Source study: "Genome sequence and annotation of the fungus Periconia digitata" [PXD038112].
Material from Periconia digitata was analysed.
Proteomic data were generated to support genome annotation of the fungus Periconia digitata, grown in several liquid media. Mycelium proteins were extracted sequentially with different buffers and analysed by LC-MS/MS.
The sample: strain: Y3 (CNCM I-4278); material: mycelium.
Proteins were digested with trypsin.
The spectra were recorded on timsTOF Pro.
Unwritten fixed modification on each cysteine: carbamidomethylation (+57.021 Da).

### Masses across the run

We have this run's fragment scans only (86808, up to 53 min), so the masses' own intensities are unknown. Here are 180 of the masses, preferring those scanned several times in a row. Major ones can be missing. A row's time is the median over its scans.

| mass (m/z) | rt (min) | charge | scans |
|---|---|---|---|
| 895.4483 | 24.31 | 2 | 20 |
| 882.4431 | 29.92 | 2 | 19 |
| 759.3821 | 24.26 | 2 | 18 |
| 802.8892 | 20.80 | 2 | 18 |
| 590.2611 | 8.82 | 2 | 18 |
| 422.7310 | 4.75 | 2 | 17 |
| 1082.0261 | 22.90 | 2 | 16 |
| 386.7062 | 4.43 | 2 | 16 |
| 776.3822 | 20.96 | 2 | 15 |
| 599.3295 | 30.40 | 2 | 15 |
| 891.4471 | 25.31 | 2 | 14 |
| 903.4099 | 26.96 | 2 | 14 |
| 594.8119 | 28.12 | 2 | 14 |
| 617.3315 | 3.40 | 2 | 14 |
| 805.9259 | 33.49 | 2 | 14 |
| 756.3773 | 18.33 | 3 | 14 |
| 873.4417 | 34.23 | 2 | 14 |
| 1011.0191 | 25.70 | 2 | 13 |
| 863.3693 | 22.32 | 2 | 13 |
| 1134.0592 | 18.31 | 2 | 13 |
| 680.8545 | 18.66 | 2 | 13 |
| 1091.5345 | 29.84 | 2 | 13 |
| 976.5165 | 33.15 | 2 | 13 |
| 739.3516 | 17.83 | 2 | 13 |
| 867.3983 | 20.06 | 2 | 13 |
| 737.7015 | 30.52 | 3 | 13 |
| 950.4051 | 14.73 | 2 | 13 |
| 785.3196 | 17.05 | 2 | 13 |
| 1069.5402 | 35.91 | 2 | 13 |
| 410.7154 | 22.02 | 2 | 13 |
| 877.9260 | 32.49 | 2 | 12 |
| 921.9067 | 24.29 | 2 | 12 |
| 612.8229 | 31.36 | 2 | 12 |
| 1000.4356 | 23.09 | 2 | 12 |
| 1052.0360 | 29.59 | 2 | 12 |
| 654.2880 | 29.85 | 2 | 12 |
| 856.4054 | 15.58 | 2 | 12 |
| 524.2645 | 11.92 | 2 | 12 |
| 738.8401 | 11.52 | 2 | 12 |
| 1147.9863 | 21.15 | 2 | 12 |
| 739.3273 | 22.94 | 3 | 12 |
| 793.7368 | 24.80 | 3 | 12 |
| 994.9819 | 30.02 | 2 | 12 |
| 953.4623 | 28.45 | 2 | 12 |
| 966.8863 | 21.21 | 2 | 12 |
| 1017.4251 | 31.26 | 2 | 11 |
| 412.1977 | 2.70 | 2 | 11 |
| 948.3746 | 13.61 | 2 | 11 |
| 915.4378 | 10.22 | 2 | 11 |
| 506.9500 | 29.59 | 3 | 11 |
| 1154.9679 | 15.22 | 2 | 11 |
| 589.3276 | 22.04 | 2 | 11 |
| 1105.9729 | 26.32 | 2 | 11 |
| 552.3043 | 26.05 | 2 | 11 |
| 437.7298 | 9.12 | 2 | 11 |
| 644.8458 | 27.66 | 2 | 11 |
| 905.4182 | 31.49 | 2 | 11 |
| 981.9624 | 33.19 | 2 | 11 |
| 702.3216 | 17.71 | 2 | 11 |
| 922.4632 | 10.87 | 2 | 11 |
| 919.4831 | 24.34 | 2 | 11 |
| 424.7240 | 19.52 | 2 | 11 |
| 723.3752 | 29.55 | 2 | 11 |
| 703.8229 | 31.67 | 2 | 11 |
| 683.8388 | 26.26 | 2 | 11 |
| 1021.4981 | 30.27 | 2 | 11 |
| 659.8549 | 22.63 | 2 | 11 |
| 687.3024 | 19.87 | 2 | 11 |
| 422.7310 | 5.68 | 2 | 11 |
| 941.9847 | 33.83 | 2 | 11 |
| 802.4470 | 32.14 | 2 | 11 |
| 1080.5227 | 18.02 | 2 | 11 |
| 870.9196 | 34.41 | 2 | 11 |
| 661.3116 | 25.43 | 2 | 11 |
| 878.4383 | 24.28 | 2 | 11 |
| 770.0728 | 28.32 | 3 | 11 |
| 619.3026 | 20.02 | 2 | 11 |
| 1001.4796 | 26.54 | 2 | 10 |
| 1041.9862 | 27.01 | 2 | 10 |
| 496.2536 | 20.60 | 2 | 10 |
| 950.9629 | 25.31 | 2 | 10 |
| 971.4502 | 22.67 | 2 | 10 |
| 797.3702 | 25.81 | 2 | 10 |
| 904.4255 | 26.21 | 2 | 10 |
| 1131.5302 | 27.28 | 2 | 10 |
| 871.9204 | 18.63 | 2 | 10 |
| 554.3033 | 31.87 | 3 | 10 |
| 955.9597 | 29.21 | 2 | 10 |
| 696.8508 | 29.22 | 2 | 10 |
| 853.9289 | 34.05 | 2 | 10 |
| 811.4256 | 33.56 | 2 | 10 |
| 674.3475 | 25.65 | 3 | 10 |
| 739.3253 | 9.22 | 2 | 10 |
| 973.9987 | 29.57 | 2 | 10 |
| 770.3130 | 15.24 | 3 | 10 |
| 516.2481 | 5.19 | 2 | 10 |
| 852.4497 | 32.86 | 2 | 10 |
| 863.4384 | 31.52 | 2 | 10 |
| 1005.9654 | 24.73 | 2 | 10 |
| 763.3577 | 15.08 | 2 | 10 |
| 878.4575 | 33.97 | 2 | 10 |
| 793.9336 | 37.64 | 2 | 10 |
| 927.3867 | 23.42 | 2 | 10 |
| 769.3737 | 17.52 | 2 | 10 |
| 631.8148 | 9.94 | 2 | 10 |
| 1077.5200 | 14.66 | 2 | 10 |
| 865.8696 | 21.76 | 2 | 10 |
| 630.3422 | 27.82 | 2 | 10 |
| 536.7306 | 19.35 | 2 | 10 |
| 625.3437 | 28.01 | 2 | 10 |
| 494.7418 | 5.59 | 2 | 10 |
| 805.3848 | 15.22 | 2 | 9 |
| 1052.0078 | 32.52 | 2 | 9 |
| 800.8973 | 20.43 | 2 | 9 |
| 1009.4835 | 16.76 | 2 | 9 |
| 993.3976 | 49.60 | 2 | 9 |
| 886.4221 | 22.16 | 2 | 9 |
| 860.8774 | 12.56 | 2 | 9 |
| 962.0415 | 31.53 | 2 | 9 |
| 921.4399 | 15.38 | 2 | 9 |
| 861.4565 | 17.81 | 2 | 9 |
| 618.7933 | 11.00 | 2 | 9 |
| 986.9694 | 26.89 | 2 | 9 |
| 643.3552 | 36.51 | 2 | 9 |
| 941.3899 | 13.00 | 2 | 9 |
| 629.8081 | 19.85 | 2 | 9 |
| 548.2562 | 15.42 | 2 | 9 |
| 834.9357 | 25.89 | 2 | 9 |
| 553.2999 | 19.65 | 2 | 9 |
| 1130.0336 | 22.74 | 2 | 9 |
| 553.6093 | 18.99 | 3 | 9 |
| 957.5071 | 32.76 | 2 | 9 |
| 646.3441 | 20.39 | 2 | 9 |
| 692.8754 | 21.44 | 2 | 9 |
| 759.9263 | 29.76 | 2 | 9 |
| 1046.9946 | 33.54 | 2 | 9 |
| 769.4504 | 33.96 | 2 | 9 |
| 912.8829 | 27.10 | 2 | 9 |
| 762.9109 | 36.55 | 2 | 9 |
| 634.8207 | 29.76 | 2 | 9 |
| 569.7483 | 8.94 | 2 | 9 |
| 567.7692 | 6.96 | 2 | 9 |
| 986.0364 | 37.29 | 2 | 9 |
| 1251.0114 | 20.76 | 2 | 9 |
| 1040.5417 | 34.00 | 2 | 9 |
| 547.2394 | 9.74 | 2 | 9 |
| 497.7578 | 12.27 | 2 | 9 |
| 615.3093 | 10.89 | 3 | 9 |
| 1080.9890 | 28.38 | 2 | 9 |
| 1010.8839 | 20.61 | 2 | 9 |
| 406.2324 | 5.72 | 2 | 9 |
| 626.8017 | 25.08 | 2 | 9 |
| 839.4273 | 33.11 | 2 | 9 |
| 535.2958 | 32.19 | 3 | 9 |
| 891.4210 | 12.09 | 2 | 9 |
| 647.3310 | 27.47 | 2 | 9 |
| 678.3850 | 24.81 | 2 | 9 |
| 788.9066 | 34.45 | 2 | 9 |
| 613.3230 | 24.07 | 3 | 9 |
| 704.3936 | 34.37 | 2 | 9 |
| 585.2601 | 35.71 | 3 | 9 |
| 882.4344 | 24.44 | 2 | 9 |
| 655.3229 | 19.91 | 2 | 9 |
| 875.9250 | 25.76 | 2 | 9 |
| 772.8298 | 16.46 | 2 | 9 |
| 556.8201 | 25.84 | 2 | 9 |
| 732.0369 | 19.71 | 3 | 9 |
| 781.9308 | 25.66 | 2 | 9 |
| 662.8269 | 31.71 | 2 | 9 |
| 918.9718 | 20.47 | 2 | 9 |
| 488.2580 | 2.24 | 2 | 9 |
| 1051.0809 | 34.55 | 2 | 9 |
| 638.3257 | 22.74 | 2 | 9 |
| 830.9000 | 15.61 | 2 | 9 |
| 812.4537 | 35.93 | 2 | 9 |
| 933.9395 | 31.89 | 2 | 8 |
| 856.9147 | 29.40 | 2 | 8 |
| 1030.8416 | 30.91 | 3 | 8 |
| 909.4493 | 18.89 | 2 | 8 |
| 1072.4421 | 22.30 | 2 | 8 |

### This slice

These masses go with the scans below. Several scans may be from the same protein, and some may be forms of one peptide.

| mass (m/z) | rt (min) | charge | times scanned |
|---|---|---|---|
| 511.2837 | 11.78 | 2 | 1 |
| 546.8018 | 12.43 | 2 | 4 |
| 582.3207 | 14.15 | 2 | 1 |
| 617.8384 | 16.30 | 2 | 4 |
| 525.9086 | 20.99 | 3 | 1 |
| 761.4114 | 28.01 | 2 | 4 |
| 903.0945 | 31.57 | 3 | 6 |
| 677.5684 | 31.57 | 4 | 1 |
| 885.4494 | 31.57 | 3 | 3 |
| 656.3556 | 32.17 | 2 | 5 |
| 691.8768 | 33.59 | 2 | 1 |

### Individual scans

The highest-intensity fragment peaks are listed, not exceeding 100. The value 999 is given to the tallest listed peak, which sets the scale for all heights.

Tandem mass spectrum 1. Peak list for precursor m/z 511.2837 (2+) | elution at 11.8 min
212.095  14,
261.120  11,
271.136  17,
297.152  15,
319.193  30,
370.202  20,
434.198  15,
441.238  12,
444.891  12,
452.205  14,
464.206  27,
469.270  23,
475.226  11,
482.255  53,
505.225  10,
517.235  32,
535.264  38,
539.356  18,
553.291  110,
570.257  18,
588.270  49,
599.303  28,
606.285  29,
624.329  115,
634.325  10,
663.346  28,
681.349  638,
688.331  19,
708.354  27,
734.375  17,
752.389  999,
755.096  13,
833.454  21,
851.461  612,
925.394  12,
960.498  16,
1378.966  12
Assigned peaks:
m/z 319.19: y3
m/z 482.26: y4
m/z 553.29: y5
m/z 624.33: y6
m/z 681.35: y7
m/z 752.39: y8
m/z 851.46: y9
m/z 469.27: b6
m/z 663.35: y7-H2O
m/z 734.38: y8-H2O
m/z 833.45: y9-H2O
m/z 271.14: AGAA internal
Leading candidate: AVVAGAAYTAK [99%]
From: AMP-activated protein kinase glycogen-binding domain-containing protein (PDIGIT_LOCUS15635, A0A9W4USU9)

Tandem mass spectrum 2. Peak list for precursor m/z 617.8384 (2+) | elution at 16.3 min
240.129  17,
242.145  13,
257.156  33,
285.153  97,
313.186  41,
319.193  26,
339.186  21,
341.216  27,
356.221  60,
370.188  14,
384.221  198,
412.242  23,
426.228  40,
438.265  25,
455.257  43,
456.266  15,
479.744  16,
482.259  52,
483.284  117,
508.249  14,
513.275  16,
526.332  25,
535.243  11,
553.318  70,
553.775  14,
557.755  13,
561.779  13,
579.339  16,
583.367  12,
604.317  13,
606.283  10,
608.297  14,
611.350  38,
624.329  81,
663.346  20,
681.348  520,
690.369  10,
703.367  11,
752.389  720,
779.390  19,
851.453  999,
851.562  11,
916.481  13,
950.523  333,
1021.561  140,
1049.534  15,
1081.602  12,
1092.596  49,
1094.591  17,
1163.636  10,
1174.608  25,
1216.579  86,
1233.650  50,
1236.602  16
Relative to scan 1, the neutral mass is about 213.11 Da heavier. The peaks in common include scan 1's y3, y4, y6, y7, y8 and y9.
Assigned peaks:
m/z 319.19: y3
m/z 482.26: y4
m/z 624.33: y6
m/z 681.35: y7
m/z 752.39: y8
m/z 851.45: y9
m/z 426.23: y9++
m/z 950.52: y10
m/z 1021.56: y11
m/z 1092.60: y12
m/z 1163.64: y13
m/z 285.15: b4
m/z 384.22: b5
m/z 483.28: b6
m/z 611.35: b8
m/z 916.48: b11
m/z 663.35: y7-H2O
m/z 313.19: AAAV internal
m/z 341.22: AAVV internal
Leading candidate: AAAAVVAGAAYTAK [99%]
From: AMP-activated protein kinase glycogen-binding domain-containing protein (PDIGIT_LOCUS15635, A0A9W4USU9)

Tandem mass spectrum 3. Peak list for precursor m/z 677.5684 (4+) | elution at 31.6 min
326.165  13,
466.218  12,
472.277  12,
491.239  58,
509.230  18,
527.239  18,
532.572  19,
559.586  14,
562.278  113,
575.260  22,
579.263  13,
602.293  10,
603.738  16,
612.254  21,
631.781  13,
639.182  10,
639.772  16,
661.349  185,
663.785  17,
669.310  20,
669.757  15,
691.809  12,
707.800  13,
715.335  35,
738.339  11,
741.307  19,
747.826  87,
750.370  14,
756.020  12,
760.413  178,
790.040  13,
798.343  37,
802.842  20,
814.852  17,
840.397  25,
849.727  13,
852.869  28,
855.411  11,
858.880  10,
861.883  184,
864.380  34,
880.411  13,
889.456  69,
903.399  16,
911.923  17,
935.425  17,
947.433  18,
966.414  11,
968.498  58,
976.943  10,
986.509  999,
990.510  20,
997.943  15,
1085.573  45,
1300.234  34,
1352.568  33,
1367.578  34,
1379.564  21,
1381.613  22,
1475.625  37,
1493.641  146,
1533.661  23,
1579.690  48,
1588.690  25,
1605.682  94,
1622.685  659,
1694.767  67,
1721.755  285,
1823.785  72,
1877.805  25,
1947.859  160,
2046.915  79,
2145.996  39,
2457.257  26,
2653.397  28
Assigned peaks: none made
Leading candidate: no peptide assigned

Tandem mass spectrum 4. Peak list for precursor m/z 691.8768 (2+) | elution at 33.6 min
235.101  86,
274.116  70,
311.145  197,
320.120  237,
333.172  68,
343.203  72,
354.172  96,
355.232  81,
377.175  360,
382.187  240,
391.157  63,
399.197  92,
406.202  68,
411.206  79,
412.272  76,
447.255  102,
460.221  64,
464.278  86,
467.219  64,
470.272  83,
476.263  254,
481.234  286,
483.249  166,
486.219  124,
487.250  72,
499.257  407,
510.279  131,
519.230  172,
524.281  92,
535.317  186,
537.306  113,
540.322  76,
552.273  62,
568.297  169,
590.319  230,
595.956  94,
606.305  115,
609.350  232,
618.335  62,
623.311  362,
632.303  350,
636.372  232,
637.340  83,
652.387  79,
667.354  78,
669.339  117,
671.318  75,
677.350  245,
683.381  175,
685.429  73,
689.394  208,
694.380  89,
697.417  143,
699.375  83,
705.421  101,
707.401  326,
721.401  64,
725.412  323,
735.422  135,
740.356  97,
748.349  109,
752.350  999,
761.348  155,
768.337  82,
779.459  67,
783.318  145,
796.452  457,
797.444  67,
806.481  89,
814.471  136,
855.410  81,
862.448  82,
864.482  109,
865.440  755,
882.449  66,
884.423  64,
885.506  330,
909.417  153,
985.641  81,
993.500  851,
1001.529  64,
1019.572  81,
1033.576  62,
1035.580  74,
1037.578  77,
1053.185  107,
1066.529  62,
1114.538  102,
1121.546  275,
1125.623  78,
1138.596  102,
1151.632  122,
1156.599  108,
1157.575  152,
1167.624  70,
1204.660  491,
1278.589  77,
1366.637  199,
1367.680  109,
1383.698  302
Assigned peaks:
m/z 333.17: y4
m/z 590.32: y7
m/z 689.39: y8
m/z 885.51: y10
m/z 399.20: b5
m/z 694.38: b8
m/z 864.48: b10
m/z 1151.63: b13
m/z 1037.58: y12-H2O
m/z 481.23: b6-NH3
m/z 677.35: b8-NH3
m/z 1033.58: b12-NH3
m/z 1204.66: b14-H2O
m/z 683.38: prec-NH3++
Leading candidate: ANAAAVPVVASVTAAA [75%]
From: AMP-activated protein kinase glycogen-binding domain-containing protein (PDIGIT_LOCUS15635, A0A9W4USU9), if the peptide is right

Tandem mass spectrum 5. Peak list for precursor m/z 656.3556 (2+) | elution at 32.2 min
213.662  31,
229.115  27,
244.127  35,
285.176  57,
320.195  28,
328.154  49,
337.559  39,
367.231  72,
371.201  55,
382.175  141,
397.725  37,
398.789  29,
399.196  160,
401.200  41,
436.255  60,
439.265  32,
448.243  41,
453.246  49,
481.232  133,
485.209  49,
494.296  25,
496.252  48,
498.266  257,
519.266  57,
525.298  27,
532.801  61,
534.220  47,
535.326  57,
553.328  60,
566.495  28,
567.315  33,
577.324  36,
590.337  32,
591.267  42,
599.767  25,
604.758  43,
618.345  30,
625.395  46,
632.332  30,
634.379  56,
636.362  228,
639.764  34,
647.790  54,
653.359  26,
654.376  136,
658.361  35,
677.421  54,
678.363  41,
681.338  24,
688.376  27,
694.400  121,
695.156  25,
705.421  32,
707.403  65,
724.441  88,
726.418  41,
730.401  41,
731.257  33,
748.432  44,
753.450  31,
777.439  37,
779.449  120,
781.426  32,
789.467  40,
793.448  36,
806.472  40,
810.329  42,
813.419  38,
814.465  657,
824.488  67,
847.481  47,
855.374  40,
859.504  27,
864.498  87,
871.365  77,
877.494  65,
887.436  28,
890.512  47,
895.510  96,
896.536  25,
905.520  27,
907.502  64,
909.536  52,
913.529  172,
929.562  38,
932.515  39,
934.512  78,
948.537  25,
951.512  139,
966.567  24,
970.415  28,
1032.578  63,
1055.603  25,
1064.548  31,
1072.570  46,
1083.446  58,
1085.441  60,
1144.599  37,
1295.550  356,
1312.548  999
Assigned peaks:
m/z 448.24: y5
m/z 618.35: y7
m/z 814.47: y9
m/z 913.53: y10
m/z 1055.60: y12
m/z 399.20: b5
m/z 498.27: b6
m/z 694.40: b8
m/z 793.45: b9
m/z 864.50: b10
m/z 951.51: b11
m/z 244.13: y3-H2O
m/z 895.51: y10-H2O
m/z 966.57: y11-H2O
m/z 382.18: b5-NH3
m/z 481.23: b6-NH3
m/z 847.48: b10-NH3
m/z 934.51: b11-NH3
m/z 1032.58: b12-H2O
m/z 371.20: a5
m/z 367.23: AVPV internal
Leading candidate: ANAAAVPVVASVTAA [99%]
From: AMP-activated protein kinase glycogen-binding domain-containing protein (PDIGIT_LOCUS15635, A0A9W4USU9)

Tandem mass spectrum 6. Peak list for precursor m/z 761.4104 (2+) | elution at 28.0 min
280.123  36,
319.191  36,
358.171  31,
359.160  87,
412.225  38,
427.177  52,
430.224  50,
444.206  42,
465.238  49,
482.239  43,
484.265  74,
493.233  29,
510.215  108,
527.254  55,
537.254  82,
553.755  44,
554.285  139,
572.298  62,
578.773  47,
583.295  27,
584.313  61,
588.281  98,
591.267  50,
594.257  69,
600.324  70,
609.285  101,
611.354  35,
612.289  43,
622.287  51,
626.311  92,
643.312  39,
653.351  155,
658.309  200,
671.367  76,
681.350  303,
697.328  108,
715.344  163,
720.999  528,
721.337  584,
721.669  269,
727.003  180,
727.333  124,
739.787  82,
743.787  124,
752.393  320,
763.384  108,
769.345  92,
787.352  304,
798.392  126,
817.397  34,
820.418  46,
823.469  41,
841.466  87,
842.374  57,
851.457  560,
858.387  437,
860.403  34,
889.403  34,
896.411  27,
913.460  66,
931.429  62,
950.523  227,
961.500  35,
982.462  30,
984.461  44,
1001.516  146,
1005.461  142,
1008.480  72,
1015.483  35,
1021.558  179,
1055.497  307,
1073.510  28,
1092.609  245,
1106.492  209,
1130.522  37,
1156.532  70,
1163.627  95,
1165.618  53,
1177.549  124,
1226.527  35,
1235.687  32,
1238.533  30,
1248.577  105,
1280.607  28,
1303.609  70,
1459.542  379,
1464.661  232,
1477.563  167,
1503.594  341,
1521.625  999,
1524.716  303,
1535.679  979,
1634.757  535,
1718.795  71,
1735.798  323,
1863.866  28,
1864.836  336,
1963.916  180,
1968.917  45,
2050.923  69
Relative to scan 2, this peptide measures about 287.14 Da heavier. The peaks in common include scan 2's y3, y7, y8, y9, y10, y11, y12 and y13. Moved by the same mass: scan 2's b4 to 572.30 (b7 here), b5 to 671.37 (b8 here).
Assigned peaks:
m/z 319.19: y3
m/z 681.35: y7
m/z 752.39: y8
m/z 851.46: y9
m/z 950.52: y10
m/z 1021.56: y11
m/z 1092.61: y12
m/z 1163.63: y13
m/z 430.22: b5
m/z 572.30: b7
m/z 671.37: b8
m/z 841.47: b10
m/z 465.24: y4-NH3
m/z 554.29: b7-H2O
m/z 653.35: b8-H2O
m/z 823.47: b10-H2O
Leading candidate: SVTAAAAVVAGAAYTAK [90%]
From: AMP-activated protein kinase glycogen-binding domain-containing protein (PDIGIT_LOCUS15635, A0A9W4USU9)

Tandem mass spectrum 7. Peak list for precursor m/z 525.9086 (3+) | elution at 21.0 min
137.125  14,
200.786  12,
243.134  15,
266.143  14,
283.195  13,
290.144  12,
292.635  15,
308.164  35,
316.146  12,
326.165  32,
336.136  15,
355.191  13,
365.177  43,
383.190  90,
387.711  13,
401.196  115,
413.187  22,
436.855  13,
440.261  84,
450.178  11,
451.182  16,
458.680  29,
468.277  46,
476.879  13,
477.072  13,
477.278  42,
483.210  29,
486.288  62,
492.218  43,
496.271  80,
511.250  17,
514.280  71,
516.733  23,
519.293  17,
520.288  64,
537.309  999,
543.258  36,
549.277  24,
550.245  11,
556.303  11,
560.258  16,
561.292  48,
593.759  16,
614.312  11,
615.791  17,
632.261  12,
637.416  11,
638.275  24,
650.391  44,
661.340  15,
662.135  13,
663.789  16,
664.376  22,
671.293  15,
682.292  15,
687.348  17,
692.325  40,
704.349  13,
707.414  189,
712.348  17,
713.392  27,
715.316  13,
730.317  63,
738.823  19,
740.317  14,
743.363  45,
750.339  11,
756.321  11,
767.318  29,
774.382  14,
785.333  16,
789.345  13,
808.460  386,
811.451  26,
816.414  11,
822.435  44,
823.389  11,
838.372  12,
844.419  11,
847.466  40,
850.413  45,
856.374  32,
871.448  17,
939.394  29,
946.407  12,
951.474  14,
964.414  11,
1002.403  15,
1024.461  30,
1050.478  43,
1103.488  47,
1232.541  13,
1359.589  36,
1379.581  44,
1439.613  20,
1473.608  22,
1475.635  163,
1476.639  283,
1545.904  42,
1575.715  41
Assigned peaks:
m/z 290.14: y2
m/z 561.29: y5
m/z 785.33: y7
m/z 856.37: y8
m/z 1024.46: y10
m/z 1379.58: y13
m/z 1476.64: y14
m/z 738.82: y14++
m/z 326.17: b3
m/z 614.31: y6-H2O
m/z 767.32: y7-H2O
m/z 838.37: y8-H2O
m/z 1103.49: y11-H2O
m/z 1232.54: y12-H2O
m/z 730.32: y14-NH3++
m/z 308.16: b3-H2O
m/z 1575.72: prec
Leading candidate: VPEEPPAAEASLADR + an aluminium ion in place of three protons (+23.958 Da) (site open) [90%]
From: AMP-activated protein kinase glycogen-binding domain-containing protein (PDIGIT_LOCUS15635, A0A9W4USU9)

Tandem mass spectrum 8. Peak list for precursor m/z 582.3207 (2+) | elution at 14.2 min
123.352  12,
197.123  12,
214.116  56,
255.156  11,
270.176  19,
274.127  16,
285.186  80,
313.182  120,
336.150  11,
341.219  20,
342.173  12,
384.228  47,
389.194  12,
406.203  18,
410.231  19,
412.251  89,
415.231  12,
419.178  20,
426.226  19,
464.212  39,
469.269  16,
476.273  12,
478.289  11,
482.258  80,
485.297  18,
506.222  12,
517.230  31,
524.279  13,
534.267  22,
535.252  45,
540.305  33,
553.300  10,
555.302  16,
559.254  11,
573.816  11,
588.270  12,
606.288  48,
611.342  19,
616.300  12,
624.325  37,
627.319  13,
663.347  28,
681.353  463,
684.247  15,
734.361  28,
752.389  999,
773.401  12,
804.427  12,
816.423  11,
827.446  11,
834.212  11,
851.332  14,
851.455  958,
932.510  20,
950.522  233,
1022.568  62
Relative to scan 2, this peptide measures about 71.04 Da lighter. Shared peaks include that scan's y4, y6, y7, y8, y9, y9++ and y10. Shifted by that mass: that scan's b4 to 214.12 (b3 here), b5 to 313.18 (b4 here), b6 to 412.25 (b5 here), b8 to 540.31 (b7 here).
Assigned peaks:
m/z 482.26: y4
m/z 553.30: y5
m/z 624.33: y6
m/z 681.35: y7
m/z 752.39: y8
m/z 851.46: y9
m/z 426.23: y9++
m/z 950.52: y10
m/z 214.12: b3
m/z 313.18: b4
m/z 412.25: b5
m/z 540.31: b7
m/z 611.34: b8
m/z 663.35: y7-H2O
m/z 932.51: y10-H2O
m/z 827.45: b10-H2O
m/z 573.82: prec-NH3++
m/z 270.18: AVV internal
m/z 336.15: AYT internal
Leading candidate: AAAVVAGAAYTAK [99%]
From: AMP-activated protein kinase glycogen-binding domain-containing protein (PDIGIT_LOCUS15635, A0A9W4USU9)

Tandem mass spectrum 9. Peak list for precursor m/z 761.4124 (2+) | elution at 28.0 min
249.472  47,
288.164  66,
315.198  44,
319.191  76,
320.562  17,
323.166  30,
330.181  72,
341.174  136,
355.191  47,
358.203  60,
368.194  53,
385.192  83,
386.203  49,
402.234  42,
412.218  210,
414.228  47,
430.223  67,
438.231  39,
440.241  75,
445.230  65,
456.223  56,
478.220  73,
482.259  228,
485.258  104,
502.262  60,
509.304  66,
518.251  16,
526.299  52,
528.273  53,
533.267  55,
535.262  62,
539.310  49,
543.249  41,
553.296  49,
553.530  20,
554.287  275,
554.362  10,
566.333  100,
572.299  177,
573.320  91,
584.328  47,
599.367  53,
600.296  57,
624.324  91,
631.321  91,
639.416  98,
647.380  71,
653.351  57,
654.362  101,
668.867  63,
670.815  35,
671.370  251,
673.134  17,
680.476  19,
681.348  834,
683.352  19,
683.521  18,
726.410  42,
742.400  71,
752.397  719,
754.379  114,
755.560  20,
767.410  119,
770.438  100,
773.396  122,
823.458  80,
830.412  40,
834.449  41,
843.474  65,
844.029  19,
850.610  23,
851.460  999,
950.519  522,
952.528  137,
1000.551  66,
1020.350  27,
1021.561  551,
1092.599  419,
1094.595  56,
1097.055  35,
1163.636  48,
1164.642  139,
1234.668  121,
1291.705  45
The same precursor as scan 6 and at about the same time. The peaks in common include scan 6's y3, y7, y8, y9, y10, y11, y12 and y13.
Assigned peaks:
m/z 319.19: y3
m/z 482.26: y4
m/z 553.30: y5
m/z 624.32: y6
m/z 681.35: y7
m/z 752.40: y8
m/z 851.46: y9
m/z 950.52: y10
m/z 1021.56: y11
m/z 1092.60: y12
m/z 1163.64: y13
m/z 1234.67: y14
m/z 430.22: b5
m/z 572.30: b7
m/z 671.37: b8
m/z 770.44: b9
m/z 573.32: y13-H2O++
m/z 341.17: b4-H2O
m/z 412.22: b5-H2O
m/z 554.29: b7-H2O
m/z 653.35: b8-H2O
m/z 823.46: b10-H2O
m/z 402.23: a5
Leading candidate: SVTAAAAVVAGAAYTAK [99%]
From: AMP-activated protein kinase glycogen-binding domain-containing protein (PDIGIT_LOCUS15635, A0A9W4USU9)

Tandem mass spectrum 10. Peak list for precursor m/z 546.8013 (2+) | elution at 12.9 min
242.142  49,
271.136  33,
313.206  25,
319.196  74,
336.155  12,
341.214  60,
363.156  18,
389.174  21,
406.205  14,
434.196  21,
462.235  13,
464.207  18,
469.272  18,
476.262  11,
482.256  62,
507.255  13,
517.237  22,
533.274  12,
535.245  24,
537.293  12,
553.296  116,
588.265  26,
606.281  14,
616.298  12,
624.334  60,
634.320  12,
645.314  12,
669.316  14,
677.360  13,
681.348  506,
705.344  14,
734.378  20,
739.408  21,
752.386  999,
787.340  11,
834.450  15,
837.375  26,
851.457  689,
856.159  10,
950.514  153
Compared with scan 1, the neutral mass is about 71.04 Da heavier. Shared peaks include that scan's y3, y4, y5, y6, y7, y8 and y9.
Assigned peaks:
m/z 319.20: y3
m/z 482.26: y4
m/z 553.30: y5
m/z 624.33: y6
m/z 681.35: y7
m/z 752.39: y8
m/z 851.46: y9
m/z 950.51: y10
m/z 341.21: b4
m/z 469.27: b6
m/z 734.38: y8-H2O
m/z 271.14: AGAA internal
Leading candidate: AAVVAGAAYTAK [99%]
From: AMP-activated protein kinase glycogen-binding domain-containing protein (PDIGIT_LOCUS15635, A0A9W4USU9)

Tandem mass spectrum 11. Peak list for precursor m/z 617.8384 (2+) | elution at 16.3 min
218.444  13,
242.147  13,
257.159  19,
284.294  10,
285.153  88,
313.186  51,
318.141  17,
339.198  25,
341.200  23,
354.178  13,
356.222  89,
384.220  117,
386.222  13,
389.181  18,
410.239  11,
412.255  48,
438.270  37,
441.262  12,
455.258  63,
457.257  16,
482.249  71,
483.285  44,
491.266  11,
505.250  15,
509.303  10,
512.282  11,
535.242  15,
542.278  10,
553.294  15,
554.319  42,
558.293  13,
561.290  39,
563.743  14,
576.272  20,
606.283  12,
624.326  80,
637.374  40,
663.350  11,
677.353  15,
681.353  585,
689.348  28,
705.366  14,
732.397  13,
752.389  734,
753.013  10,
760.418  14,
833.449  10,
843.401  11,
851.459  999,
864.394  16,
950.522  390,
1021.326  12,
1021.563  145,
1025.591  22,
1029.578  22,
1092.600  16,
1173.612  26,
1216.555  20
Same precursor as scan 2 and at about the same time. Shared peaks include that scan's y4, y6, y7, y8, y9, y10, y11 and y12.
Assigned peaks:
m/z 482.25: y4
m/z 553.29: y5
m/z 624.33: y6
m/z 681.35: y7
m/z 752.39: y8
m/z 851.46: y9
m/z 950.52: y10
m/z 1021.56: y11
m/z 1092.60: y12
m/z 285.15: b4
m/z 384.22: b5
m/z 483.29: b6
m/z 554.32: b7
m/z 663.35: y7-H2O
m/z 833.45: y9-H2O
m/z 257.16: a4
m/z 242.15: AAV internal
m/z 313.19: AAAV internal
Leading candidate: AAAAVVAGAAYTAK [99%]
From: AMP-activated protein kinase glycogen-binding domain-containing protein (PDIGIT_LOCUS15635, A0A9W4USU9)

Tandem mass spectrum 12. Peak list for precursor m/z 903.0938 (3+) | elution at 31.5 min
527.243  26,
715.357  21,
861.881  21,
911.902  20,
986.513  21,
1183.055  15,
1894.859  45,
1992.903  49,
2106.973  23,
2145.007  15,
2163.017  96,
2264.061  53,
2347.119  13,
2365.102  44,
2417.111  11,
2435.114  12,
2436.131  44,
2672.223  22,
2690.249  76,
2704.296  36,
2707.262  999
Assigned peaks:
m/z 986.51: y9
m/z 911.90: y17++
m/z 1992.90: y19
m/z 2163.02: y21
m/z 2264.06: y22
m/z 2365.10: y23
m/z 1183.06: y23++
m/z 2436.13: y24
m/z 715.36: b8
m/z 2145.01: y21-H2O
m/z 527.24: b6-H2O
m/z 2707.26: prec
Leading candidate: AAEATTGLVAPATASQEVPEVVAESQK and an iron(III) ion in place of three protons (+52.911 Da), position not fixed by the fragments [40%]
From: AMP-activated protein kinase glycogen-binding domain-containing protein (PDIGIT_LOCUS15635, A0A9W4USU9), if the peptide is right

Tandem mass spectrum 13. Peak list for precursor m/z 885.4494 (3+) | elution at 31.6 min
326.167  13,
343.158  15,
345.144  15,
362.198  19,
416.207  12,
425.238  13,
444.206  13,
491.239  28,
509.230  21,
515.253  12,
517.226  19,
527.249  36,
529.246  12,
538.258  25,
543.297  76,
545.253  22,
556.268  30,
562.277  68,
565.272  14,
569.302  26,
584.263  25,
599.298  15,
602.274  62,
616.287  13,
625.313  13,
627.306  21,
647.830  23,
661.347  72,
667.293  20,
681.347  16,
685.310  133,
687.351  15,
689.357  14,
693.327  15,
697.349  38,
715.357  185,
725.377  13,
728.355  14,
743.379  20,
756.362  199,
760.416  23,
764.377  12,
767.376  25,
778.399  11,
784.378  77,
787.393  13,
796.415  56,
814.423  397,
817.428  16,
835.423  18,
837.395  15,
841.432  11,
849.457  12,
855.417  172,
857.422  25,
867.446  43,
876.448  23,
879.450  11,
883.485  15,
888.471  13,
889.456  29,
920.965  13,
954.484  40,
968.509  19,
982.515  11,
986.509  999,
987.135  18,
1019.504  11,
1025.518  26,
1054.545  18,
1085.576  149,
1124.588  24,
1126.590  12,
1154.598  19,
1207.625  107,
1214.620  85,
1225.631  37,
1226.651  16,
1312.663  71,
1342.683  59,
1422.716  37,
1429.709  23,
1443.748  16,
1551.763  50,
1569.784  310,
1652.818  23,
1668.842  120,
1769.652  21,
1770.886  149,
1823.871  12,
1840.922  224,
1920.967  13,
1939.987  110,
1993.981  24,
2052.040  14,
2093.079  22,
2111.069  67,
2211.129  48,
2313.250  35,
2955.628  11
Assigned peaks:
m/z 362.20: y3
m/z 491.24: y4
m/z 562.28: y5
m/z 661.35: y6
m/z 760.42: y7
m/z 889.46: y8
m/z 986.51: y9
m/z 1085.58: y10
m/z 543.30: y10++
m/z 1214.62: y11
m/z 1342.68: y12
m/z 1429.71: y13
m/z 1840.92: y18
m/z 920.97: y18++
m/z 1939.99: y19
m/z 2211.13: y22
m/z 343.16: b4
m/z 444.21: b5
m/z 545.25: b6
m/z 602.27: b7
m/z 715.36: b8
m/z 814.42: b9
m/z 982.52: b11
m/z 1154.60: b13
m/z 1225.63: b14
m/z 1312.66: b15
m/z 1569.78: b17
m/z 1668.84: b18
m/z 1993.98: b21
m/z 2093.08: b22
m/z 743.38: y7-NH3
m/z 968.51: y9-H2O
m/z 599.30: y11-NH3++
m/z 876.45: y17-H2O++
m/z 1823.87: y18-NH3
m/z 527.25: b6-H2O
m/z 584.26: b7-H2O
m/z 697.35: b8-H2O
m/z 796.42: b9-H2O
m/z 867.45: b10-H2O
m/z 1207.63: b14-H2O
m/z 1422.72: b16-H2O
m/z 1551.76: b17-H2O
m/z 879.45: prec-H2O+++
m/z 326.17: EVP internal
m/z 425.24: VPEV internal
m/z 556.27: PATASQ internal
m/z 625.31: PEVVAE internal
Leading candidate: AAEATTGLVAPATASQEVPEVVAESQK [99%]
From: AMP-activated protein kinase glycogen-binding domain-containing protein (PDIGIT_LOCUS15635, A0A9W4USU9)

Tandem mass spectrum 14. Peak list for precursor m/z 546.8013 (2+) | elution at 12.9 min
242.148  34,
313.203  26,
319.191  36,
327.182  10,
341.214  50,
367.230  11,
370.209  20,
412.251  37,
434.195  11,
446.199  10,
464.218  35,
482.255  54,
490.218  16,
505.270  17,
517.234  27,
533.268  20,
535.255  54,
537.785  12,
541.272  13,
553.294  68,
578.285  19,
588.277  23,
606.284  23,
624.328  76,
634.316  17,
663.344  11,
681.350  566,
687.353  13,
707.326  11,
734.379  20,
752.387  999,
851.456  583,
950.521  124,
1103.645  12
Same precursor as scan 10 and at about the same time. The peaks in common include that scan's y3, y4, y5, y6, y7, y8, y9 and y10.
Assigned peaks:
m/z 319.19: y3
m/z 482.26: y4
m/z 553.29: y5
m/z 624.33: y6
m/z 681.35: y7
m/z 752.39: y8
m/z 851.46: y9
m/z 950.52: y10
m/z 242.15: b3
m/z 341.21: b4
m/z 412.25: b5
m/z 663.34: y7-H2O
m/z 734.38: y8-H2O
Leading candidate: AAVVAGAAYTAK [99%]
From: AMP-activated protein kinase glycogen-binding domain-containing protein (PDIGIT_LOCUS15635, A0A9W4USU9)

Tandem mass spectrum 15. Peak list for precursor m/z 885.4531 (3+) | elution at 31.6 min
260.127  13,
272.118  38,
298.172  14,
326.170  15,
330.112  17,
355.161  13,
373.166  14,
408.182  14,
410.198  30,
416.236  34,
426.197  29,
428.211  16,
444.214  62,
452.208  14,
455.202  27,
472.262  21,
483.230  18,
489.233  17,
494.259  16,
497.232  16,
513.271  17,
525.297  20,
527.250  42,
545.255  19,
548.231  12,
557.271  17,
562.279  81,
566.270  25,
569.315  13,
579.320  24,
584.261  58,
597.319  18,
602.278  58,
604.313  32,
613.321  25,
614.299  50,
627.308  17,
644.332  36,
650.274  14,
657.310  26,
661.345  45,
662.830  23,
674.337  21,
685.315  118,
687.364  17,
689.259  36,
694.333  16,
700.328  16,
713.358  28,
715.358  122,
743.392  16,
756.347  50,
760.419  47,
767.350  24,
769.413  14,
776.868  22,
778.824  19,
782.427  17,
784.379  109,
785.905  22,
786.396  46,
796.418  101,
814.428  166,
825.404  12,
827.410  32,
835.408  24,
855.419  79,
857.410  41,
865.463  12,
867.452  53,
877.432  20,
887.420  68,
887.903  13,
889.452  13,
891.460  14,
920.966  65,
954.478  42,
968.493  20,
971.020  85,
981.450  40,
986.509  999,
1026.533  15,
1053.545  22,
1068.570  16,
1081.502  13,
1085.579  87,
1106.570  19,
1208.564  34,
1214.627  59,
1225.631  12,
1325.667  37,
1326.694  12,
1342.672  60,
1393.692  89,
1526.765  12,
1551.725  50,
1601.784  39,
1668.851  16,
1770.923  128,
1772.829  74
The same precursor as scan 13 and at about the same time. Shared peaks include scan 13's y6, y7, y8, y9, y10, y11, y12 and y18++.
Assigned peaks:
m/z 562.28: y5
m/z 661.35: y6
m/z 760.42: y7
m/z 889.45: y8
m/z 986.51: y9
m/z 1085.58: y10
m/z 1214.63: y11
m/z 1342.67: y12
m/z 1601.78: y15
m/z 920.97: y18++
m/z 272.12: b3
m/z 444.21: b5
m/z 545.26: b6
m/z 602.28: b7
m/z 715.36: b8
m/z 814.43: b9
m/z 1053.55: b12
m/z 1225.63: b14
m/z 1668.85: b18
m/z 644.33: y6-NH3
m/z 743.39: y7-NH3
m/z 968.49: y9-H2O
m/z 1068.57: y10-NH3
m/z 1325.67: y12-NH3
m/z 662.83: y12-H2O++
m/z 426.20: b5-H2O
m/z 527.25: b6-H2O
m/z 584.26: b7-H2O
m/z 796.42: b9-H2O
m/z 867.45: b10-H2O
m/z 687.36: a8
m/z 326.17: EVP internal
m/z 428.21: PATAS internal
Leading candidate: AAEATTGLVAPATASQEVPEVVAESQK [98%]
From: AMP-activated protein kinase glycogen-binding domain-containing protein (PDIGIT_LOCUS15635, A0A9W4USU9)

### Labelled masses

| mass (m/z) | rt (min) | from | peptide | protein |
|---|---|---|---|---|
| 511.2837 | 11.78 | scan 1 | AVVAGAAYTAK | AMP-activated protein kinase glycogen-binding domain-containing protein (A0A9W4USU9) |
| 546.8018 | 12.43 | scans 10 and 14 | AAVVAGAAYTAK | AMP-activated protein kinase glycogen-binding domain-containing protein (A0A9W4USU9) |
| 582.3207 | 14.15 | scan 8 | AAAVVAGAAYTAK | AMP-activated protein kinase glycogen-binding domain-containing protein (A0A9W4USU9) |
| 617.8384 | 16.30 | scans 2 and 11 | AAAAVVAGAAYTAK | AMP-activated protein kinase glycogen-binding domain-containing protein (A0A9W4USU9) |
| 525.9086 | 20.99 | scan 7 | VPEEPPAAEASLADR + an aluminium ion in place of three protons (+23.958 Da) (site open) | AMP-activated protein kinase glycogen-binding domain-containing protein (A0A9W4USU9) |
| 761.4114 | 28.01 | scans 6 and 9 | SVTAAAAVVAGAAYTAK | AMP-activated protein kinase glycogen-binding domain-containing protein (A0A9W4USU9) |
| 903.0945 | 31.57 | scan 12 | AAEATTGLVAPATASQEVPEVVAESQK with an iron(III) ion in place of three protons (+52.911 Da) (unlocalised) (only a guess) | AMP-activated protein kinase glycogen-binding domain-containing protein (A0A9W4USU9), if the peptide is right |
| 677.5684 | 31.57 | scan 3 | no label | - |
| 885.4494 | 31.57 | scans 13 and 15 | AAEATTGLVAPATASQEVPEVVAESQK | AMP-activated protein kinase glycogen-binding domain-containing protein (A0A9W4USU9) |
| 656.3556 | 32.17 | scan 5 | ANAAAVPVVASVTAA | AMP-activated protein kinase glycogen-binding domain-containing protein (A0A9W4USU9) |
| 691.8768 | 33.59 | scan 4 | ANAAAVPVVASVTAAA (uncertain) | AMP-activated protein kinase glycogen-binding domain-containing protein (A0A9W4USU9), if the peptide is right |

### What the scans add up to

- Scans 1, 2, 5, 6, 7, 8, 9, 10, 11, 13, 14 and 15: 8 peptides of AMP-activated protein kinase glycogen-binding domain-containing protein (PDIGIT_LOCUS15635, A0A9W4USU9). These scans cover residues 553-594 and 597-623 of its 845 residues. Scans 4 and 12 may belong here too.